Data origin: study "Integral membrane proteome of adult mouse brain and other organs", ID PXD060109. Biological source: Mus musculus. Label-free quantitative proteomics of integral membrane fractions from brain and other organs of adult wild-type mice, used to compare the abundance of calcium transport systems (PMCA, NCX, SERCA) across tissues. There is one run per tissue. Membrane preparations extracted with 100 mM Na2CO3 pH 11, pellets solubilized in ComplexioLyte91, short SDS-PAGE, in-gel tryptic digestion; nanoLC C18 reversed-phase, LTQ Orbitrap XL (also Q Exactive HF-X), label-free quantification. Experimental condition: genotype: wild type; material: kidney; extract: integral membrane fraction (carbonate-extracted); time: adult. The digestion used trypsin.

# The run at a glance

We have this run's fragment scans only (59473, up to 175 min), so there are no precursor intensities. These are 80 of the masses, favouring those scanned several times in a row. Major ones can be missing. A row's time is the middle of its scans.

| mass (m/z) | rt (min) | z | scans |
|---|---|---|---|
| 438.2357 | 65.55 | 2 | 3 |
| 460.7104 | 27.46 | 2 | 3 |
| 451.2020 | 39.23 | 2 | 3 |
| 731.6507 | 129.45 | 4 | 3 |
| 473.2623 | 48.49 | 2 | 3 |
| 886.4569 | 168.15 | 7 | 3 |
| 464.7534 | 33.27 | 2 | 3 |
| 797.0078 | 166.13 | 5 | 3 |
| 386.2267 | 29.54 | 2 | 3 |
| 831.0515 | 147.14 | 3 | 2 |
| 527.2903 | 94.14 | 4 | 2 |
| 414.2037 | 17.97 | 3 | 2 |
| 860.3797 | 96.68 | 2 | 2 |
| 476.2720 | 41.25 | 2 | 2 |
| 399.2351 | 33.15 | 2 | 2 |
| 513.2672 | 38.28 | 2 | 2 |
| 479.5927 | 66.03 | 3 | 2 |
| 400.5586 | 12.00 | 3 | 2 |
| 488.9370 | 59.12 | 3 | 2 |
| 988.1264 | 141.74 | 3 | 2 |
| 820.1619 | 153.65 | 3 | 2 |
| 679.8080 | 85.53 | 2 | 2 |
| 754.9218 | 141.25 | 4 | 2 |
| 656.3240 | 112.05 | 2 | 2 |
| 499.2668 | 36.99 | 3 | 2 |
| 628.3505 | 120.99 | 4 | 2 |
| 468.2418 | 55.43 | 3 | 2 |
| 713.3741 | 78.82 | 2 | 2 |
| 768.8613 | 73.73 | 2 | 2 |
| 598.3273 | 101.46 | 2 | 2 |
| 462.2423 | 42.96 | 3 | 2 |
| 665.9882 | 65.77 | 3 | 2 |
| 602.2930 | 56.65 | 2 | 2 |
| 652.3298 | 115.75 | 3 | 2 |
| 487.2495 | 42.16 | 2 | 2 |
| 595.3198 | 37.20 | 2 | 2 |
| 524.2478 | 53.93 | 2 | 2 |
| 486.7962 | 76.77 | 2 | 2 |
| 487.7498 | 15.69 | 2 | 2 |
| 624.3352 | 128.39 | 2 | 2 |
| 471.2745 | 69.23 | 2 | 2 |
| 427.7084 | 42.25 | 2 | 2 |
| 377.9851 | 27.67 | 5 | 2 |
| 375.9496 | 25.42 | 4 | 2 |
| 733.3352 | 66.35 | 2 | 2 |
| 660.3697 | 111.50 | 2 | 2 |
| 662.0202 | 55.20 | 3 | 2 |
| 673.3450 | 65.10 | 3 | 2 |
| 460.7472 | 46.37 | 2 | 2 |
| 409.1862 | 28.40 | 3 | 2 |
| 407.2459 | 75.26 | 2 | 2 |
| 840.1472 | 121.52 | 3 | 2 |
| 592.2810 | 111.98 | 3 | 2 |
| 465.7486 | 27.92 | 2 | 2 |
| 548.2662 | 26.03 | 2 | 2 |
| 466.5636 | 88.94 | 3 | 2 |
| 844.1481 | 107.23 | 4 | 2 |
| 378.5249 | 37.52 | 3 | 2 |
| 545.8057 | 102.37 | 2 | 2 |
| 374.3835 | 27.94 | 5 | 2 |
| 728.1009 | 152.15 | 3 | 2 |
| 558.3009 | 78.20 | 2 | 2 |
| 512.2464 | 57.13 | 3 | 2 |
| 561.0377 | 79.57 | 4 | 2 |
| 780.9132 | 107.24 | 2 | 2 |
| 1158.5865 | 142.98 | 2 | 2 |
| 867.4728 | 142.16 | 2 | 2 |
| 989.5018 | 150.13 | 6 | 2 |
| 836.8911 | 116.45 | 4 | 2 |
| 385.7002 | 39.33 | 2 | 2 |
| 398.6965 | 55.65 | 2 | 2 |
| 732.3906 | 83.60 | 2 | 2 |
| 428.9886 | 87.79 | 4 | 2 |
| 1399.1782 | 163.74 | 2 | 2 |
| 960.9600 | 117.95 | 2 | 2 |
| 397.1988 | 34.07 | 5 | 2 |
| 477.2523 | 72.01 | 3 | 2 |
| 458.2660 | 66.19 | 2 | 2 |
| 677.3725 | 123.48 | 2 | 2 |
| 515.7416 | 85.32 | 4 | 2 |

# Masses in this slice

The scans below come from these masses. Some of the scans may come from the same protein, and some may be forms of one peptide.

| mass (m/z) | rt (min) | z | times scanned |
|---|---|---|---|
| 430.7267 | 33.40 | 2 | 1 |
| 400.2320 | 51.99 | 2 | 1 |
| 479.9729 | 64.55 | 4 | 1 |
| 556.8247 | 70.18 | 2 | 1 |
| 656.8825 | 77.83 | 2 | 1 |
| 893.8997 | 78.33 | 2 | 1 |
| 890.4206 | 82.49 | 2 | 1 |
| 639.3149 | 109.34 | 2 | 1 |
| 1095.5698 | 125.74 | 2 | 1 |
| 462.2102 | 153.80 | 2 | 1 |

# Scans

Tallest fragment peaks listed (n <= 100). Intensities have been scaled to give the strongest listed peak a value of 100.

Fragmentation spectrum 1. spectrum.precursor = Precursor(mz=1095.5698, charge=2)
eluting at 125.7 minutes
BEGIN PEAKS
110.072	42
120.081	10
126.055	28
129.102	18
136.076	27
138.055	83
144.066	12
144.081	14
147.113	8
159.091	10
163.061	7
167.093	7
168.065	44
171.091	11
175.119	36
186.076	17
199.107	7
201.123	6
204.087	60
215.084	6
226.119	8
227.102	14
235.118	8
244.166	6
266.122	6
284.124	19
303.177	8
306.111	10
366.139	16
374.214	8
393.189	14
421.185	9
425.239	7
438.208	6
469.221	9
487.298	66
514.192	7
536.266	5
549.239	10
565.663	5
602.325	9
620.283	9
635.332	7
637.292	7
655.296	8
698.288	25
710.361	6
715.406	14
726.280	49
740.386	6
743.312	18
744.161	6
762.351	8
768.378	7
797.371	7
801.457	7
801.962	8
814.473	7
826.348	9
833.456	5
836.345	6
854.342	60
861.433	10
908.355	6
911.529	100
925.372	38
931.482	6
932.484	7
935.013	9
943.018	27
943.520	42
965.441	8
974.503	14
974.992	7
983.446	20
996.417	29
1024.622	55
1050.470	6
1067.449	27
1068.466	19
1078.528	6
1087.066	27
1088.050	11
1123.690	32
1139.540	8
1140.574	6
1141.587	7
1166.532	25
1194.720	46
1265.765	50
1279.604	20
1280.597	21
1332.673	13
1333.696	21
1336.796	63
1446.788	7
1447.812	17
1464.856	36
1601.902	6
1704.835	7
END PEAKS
What each peak is:
911.529  y8
487.298  y4
1336.796  y13
854.342  b7
1024.622  y9
1265.765  y12
726.280  b6
1194.720  y11
943.520  y18^2 13C
110.072  imm(H)
925.372  b8
175.119  y1
1464.856  y14
1123.690  y10
996.417  b9
943.018  y18^2
1067.449  b10
136.076  imm(Y)
1087.066  parent-NH3^2
698.288  a6
1166.532  b11
1280.597  b12 13C
1279.604  b12
284.124  int(PEG)
1447.812  y14-NH3
715.406  y6
227.102  int(PE)
549.239  int(PEGHQ)
306.111  b2
421.185  int(PEGH)
620.283  int(PEGHQA)
602.325  y5
826.348  a7
374.214  y3
801.962  y15^2 13C
303.177  y2
801.457  y15^2
814.473  y7
199.107  int(PE-CO)
425.239  int(PVLD)
514.192  b4-H2O
836.345  b7-H2O
908.355  b8-NH3
1601.902  y15
266.122  int(HQ)
Rank 1: (+27.99)-NYPEGHQAAAVLPVLDLAQR (confidence 0.80)
From: NADH dehydrogenase [ubiquinone] flavoprotein 2, mitochondrial (Ndufv2, Q9D6J6), if the peptide is right

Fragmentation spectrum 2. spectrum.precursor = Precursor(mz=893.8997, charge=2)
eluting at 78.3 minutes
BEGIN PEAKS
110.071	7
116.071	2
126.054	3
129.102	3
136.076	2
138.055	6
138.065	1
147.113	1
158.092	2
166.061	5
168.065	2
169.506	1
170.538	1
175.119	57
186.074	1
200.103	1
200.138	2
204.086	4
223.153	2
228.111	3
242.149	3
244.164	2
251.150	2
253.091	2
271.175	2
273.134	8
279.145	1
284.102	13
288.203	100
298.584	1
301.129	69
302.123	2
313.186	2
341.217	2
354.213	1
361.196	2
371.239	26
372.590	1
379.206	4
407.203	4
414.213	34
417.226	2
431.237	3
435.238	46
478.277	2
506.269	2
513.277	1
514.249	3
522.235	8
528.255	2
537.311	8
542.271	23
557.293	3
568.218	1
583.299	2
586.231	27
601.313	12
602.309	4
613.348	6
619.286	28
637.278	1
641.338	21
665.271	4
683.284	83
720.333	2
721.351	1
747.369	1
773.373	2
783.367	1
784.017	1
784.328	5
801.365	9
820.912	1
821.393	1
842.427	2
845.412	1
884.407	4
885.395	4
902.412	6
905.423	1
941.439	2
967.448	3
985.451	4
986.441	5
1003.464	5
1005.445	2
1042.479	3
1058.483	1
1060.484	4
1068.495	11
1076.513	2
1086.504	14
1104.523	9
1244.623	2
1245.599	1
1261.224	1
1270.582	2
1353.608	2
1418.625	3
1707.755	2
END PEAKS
What each peak is:
288.203  y2
683.284  y5
301.129  b2
175.119  y1
435.238  y3
414.213  b3
619.286  y5-CH4SO
586.231  y4
371.239  y3-CH4SO
542.271  b4
641.338  b5
1086.504  b9-H2O
801.365  b6
522.235  y4-CH4SO
273.134  a2
110.071  imm(H)
902.412  b7
613.348  a5
784.328  y6
1003.464  b8
985.451  b8-H2O
884.407  b7-H2O
379.206  int(HIQ)
242.149  int(IQ)
478.277  int(HIQV)
251.150  int(HI)
136.076  imm(Y)
773.373  a6
341.217  int(IQV)
720.333  y6-CH4SO
158.092  y1-NH3
223.153  int(HI-CO)
271.175  y2-NH3
417.226  y3-H2O
783.367  b6-H2O
568.218  y4-H2O
Rank 1: YHIQVC(+57.02)TTTPC(+47.98)M(+15.99)LR (confidence 0.80); or YHIQVC(+57.02)TTTP(+15.99)C(+47.98)MLR (confidence 0.10)
From: NADH dehydrogenase [ubiquinone] flavoprotein 2, mitochondrial (Ndufv2, Q9D6J6)

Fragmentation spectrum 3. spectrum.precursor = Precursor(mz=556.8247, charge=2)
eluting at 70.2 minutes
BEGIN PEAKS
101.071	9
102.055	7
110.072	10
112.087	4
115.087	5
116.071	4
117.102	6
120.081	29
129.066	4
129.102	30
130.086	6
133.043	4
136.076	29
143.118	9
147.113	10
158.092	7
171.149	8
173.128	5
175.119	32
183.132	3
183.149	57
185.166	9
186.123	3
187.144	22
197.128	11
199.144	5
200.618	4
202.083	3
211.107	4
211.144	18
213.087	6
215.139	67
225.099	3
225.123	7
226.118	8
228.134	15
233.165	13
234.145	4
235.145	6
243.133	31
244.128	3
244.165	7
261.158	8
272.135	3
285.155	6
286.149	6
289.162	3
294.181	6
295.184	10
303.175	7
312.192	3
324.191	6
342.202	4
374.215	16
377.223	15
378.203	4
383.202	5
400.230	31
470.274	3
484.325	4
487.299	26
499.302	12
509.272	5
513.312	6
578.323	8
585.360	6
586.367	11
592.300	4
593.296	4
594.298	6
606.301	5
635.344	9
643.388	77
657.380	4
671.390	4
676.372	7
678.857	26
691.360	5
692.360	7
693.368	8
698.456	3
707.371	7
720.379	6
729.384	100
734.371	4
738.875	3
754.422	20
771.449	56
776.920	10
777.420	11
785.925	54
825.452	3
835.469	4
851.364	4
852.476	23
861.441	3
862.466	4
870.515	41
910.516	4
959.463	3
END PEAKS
What each peak is:
643.388  y6
215.139  a2
771.449  y7
870.515  y8
175.119  y1
243.133  b2
487.299  y4
754.422  y7-NH3
374.215  y3
586.367  y5
101.071  imm(Q)
158.092  y1-NH3
225.123  b2-H2O
102.055  a1
303.175  y2
286.149  y2-NH3
285.155  int(VQG)
324.191  b3-H2O
509.272  b5-H2O
342.202  b3
112.087  imm(R-NH3)
470.274  y4-NH3
Rank 1: EIVQGVLAQR (confidence 0.99)
From: Alpha-N-acetylneuraminide alpha-2,8-sialyltransferase (St8sia1, Q64687)

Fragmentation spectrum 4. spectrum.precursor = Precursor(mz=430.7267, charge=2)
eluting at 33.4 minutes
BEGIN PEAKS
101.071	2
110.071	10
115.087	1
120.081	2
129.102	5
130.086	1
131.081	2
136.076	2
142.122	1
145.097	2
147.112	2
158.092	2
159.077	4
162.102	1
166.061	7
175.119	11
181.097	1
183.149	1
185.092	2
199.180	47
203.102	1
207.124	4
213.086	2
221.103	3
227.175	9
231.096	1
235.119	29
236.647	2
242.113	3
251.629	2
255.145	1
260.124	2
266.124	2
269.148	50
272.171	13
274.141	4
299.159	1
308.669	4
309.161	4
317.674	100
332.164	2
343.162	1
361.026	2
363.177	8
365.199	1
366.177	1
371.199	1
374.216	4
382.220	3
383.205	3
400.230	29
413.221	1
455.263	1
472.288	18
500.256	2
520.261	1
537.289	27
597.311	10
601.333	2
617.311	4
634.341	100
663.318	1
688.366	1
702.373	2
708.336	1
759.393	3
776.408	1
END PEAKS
What each peak is:
472.288  y4
175.119  y1
159.077  b2
759.393  y7
242.113  b3-H2O
702.373  y6
601.333  y5
131.081  a2
260.124  b3
158.092  y1-NH3
236.647  y4^2
455.263  y4-NH3
371.199  y7-H2O^2
Rank 1: TGTEPSLR (confidence 0.90)
From: Alpha-N-acetylneuraminide alpha-2,8-sialyltransferase (St8sia1, Q64687)

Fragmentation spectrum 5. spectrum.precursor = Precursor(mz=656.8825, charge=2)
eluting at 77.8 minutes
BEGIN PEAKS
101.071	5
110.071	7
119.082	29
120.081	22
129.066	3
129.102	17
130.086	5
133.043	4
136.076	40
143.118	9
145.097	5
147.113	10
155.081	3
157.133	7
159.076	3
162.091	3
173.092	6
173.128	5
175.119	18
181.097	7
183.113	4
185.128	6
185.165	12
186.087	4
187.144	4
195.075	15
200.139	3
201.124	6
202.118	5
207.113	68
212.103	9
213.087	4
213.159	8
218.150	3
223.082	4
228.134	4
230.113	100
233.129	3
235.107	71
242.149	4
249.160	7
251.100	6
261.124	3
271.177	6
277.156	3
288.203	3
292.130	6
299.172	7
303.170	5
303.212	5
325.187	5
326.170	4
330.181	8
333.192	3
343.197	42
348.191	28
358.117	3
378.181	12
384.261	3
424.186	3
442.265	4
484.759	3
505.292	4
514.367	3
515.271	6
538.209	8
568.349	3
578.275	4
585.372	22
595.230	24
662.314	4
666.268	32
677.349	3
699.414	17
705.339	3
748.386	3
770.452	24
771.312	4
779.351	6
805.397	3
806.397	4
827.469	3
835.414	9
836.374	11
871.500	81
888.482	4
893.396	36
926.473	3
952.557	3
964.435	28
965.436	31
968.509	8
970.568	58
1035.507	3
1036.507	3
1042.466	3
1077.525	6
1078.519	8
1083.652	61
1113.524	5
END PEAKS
What each peak is:
230.113  b2
871.500  y8
1083.652  y10
970.568  y9
343.197  b3
770.452  y7
585.372  y5
175.119  y1
699.414  y6
212.103  b2-H2O
271.177  y2-NH3
202.118  a2
101.071  imm(Q)
325.187  b3-H2O
326.170  b3-NH3
442.265  b4
213.087  b2-NH3
568.349  y5-NH3
288.203  y2
384.261  y3-NH3
952.557  y9-H2O
Rank 1: TQLVTANPSIIR (confidence 0.99)
From: Alpha-N-acetylneuraminide alpha-2,8-sialyltransferase (St8sia1, Q64687)

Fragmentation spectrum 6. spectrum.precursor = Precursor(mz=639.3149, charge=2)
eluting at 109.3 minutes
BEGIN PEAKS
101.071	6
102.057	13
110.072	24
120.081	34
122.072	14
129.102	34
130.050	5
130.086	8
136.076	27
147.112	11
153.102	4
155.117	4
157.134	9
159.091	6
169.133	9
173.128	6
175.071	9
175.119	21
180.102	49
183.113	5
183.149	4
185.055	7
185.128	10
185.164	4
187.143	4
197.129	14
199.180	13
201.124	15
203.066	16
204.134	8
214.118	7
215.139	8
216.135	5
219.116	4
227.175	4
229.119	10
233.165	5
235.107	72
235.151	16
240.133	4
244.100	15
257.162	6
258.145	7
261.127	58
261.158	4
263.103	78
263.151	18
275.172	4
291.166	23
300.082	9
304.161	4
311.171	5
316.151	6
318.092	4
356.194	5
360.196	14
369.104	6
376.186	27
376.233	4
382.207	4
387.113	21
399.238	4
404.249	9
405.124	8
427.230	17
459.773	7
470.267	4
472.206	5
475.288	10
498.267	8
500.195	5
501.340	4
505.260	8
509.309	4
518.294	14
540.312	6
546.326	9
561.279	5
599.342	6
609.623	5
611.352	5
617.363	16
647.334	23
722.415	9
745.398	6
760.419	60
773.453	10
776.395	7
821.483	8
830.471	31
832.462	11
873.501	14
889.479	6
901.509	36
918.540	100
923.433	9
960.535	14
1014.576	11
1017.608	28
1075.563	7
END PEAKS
What each peak is:
760.419  y6
647.334  y5
175.119  y1
387.113  b4-H2O
203.066  b2
873.501  y7
518.294  y4
960.535  y8
175.071  a2
300.082  b3-H2O
405.124  b4
185.055  b2-H2O
1075.563  y9
500.195  b5-H2O
318.092  b3
399.238  y3-H2O
304.161  y2
Rank 1: DSDSILETLQ(+0.98)R (confidence 0.99)
From: NADH dehydrogenase [ubiquinone] flavoprotein 2, mitochondrial (Ndufv2, Q9D6J6)

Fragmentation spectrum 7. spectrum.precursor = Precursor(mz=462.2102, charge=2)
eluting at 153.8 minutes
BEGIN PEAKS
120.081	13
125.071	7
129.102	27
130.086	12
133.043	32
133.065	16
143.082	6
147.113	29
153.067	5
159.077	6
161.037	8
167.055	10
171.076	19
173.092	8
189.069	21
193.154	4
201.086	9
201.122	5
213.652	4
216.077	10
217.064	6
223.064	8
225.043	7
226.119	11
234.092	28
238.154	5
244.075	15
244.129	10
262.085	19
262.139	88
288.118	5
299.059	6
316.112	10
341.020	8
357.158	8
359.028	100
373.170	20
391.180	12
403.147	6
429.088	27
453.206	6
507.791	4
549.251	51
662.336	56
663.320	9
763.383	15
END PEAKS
What each peak is:
262.139  y2
662.336  y6
549.251  y5
133.043  a1
147.113  y1
234.092  a2
129.102  y1-H2O
373.170  y3-H2O
262.085  b2
763.383  y7
244.075  b2-H2O
391.180  y3
130.086  y1-NH3
244.129  y2-H2O
316.112  int(AED)
201.086  int(AE)
173.092  int(AE-CO)
357.158  b3-H2O
453.206  parent-H2O^2
403.147  int(SAED)
159.077  int(SA)
288.118  int(SAE)
201.122  int(LS)
Rank 1: C(+57.02)TLSAEDK (confidence 0.99)
From: Guanine nucleotide-binding protein G(i) subunit alpha-3 (Gnai3, Q9DC51) (or a close relative)

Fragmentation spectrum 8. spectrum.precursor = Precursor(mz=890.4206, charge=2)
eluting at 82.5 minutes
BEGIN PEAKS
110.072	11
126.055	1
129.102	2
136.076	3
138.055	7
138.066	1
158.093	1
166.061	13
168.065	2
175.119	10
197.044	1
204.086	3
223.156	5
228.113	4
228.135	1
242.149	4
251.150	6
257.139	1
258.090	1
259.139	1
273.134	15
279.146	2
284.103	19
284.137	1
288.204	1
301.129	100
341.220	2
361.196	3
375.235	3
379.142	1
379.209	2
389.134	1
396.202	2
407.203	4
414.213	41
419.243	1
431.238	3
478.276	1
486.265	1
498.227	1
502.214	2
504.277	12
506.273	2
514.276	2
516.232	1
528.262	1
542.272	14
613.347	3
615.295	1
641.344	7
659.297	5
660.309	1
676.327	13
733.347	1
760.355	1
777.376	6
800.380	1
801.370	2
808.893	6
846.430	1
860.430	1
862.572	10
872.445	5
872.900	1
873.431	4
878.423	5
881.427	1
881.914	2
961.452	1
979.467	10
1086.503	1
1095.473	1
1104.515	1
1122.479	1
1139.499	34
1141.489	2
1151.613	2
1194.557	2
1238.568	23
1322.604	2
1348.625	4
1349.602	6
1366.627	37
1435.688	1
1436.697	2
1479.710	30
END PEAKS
What each peak is:
301.129  b2
414.213  b3
1366.627  y11
1139.499  y9
1479.710  y12
1238.568  y10
273.134  a2
542.272  b4
676.327  y5
110.072  imm(H)
979.467  y8
175.119  y1
641.344  b5
808.893  y13^2
777.376  y6
251.150  int(HI)
1349.602  y11-NH3
878.423  y7
223.156  int(HI-CO)
659.297  y5-NH3
242.149  int(IQ)
1348.625  y11-H2O
613.347  a5
136.076  imm(Y)
801.370  b6
396.202  b3-H2O
881.914  parent-NH3^2
379.209  int(HIQ)
502.214  int(PC(+57.02)ML)
514.276  a4
341.220  int(IQV)
419.243  y3
288.204  y2
478.276  int(HIQV)
158.093  y1-NH3
961.452  y8-H2O
1122.479  y9-NH3
800.380  y13-NH3^2
760.355  y6-NH3
389.134  int(PC(+57.02)M)
1104.515  b9
258.090  int(PC(+57.02))
228.135  int(QV)
1086.503  b9-H2O
Rank 1: YHIQVC(+57.02)TTTPC(+57.02)MLR (confidence 0.99)
From: NADH dehydrogenase [ubiquinone] flavoprotein 2, mitochondrial (Ndufv2, Q9D6J6)

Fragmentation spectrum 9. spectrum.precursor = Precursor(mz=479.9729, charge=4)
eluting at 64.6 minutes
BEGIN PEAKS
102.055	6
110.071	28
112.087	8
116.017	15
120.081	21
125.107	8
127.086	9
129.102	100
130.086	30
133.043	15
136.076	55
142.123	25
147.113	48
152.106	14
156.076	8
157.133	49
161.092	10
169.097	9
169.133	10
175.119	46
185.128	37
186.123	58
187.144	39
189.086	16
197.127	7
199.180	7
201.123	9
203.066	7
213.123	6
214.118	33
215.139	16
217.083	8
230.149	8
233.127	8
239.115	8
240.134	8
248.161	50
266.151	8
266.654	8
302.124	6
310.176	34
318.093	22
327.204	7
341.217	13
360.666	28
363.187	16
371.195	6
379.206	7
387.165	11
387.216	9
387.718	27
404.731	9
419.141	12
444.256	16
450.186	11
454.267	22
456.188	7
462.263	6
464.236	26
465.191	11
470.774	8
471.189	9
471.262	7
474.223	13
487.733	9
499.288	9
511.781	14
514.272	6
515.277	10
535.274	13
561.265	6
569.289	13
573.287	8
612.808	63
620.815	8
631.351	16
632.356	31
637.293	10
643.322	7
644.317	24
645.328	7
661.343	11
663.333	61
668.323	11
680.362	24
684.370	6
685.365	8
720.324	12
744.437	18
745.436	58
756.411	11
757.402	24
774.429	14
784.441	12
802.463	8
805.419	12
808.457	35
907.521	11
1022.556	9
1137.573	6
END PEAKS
What each peak is:
129.102  y1-H2O
136.076  imm(Y)
248.161  y2
147.113  y1
130.086  y1-NH3
110.071  imm(H)
464.236  y4
120.081  imm(F)
363.187  y3
189.086  a2
133.043  imm(C(cam))
535.274  y5
474.223  b4
487.733  b8^2
230.149  y2-H2O
217.083  b2
573.287  b5
561.265  b9^2
102.055  imm(E)
Rank 1: DTKEVYTHFTC(+57.02)ATDTK (confidence 0.99)
From: Guanine nucleotide-binding protein G(i) subunit alpha-3 (Gnai3, Q9DC51)
Probably mixed in: LTSDDVKEQIYK, 3+, precursor 480.25. Ions: b2 215.139, y2 310.176, y5 680.362, y6 808.457, y7 907.521, y8 1022.556, y9 1137.573

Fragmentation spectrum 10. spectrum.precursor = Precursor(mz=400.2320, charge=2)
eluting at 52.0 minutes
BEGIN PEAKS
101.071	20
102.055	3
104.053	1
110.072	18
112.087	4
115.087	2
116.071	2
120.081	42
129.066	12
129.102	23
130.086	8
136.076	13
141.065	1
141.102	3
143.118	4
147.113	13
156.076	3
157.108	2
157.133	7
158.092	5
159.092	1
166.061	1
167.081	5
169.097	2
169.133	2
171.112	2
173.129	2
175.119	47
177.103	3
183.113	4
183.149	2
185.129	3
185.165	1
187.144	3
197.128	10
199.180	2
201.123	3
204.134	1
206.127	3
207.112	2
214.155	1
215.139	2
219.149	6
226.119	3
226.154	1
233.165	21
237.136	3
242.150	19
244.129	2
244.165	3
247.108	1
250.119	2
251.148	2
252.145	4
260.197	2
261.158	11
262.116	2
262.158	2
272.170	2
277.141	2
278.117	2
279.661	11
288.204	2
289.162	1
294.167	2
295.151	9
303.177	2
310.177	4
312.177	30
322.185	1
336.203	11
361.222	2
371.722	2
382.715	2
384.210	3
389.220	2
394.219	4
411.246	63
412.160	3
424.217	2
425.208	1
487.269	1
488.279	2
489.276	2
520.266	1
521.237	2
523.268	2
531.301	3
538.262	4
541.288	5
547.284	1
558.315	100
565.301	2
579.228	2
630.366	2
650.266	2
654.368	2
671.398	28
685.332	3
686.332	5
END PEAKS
What each peak is:
558.315  y4
411.246  y3
175.119  y1
120.081  imm(F)
312.177  y2
671.398  y5
233.165  int(LF-CO)
101.071  a2
242.150  b3
110.072  imm(H)
129.066  b2
336.203  y5^2
279.661  y4^2
261.158  int(LF)
295.151  y2-NH3
157.133  int(AL-CO)
541.288  y4-NH3
158.092  y1-NH3
394.219  y3-NH3
112.087  imm(R-NH3)
185.129  int(AL)
237.136  int(VH)
294.167  y2-H2O
371.722  y6^2
654.368  y5-NH3
389.220  b4
157.108  y1-H2O
361.222  a4
214.155  a3
Rank 1: GALFVHR (confidence 0.99)
From: NADH dehydrogenase [ubiquinone] flavoprotein 2, mitochondrial (Ndufv2, Q9D6J6)

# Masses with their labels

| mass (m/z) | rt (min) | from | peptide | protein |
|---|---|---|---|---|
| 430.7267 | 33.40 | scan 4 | TGTEPSLR | St8sia1 |
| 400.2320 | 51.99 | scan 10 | GALFVHR | Ndufv2 |
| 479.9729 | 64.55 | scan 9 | DTKEVYTHFTC(+57.02)ATDTK | Gnai3 |
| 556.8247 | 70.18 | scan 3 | EIVQGVLAQR | St8sia1 |
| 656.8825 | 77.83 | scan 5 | TQLVTANPSIIR | St8sia1 |
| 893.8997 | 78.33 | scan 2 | YHIQVC(+57.02)TTTPC(+47.98)M(+15.99)LR (site uncertain) | Ndufv2 |
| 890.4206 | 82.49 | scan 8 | YHIQVC(+57.02)TTTPC(+57.02)MLR | Ndufv2 |
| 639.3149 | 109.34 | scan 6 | DSDSILETLQ(+0.98)R | Ndufv2 |
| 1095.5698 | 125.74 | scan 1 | (+27.99)-NYPEGHQAAAVLPVLDLAQR (uncertain) | Ndufv2, if the peptide is right |
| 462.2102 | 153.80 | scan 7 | C(+57.02)TLSAEDK | Gnai3 (or a close relative) |

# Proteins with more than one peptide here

- Scans 2, 6, 8 and 10: 3 peptides of NADH dehydrogenase [ubiquinone] flavoprotein 2, mitochondrial (Ndufv2, Q9D6J6). These scans cover residues 35-41 and 129-153 of its 248 residues. Scan 1 may belong here too.
- Scans 3, 4 and 5: 3 peptides of Alpha-N-acetylneuraminide alpha-2,8-sialyltransferase (St8sia1, Q64687). These scans cover residues 55-64, 181-192 and 226-233 of its 355 residues.
- Scans 7 and 9: 2 peptides of Guanine nucleotide-binding protein G(i) subunit alpha-3 (Gnai3, Q9DC51). These scans cover residues 3-10 and 315-330 of its 354 residues. 1 of the peptides could also come from a close relative.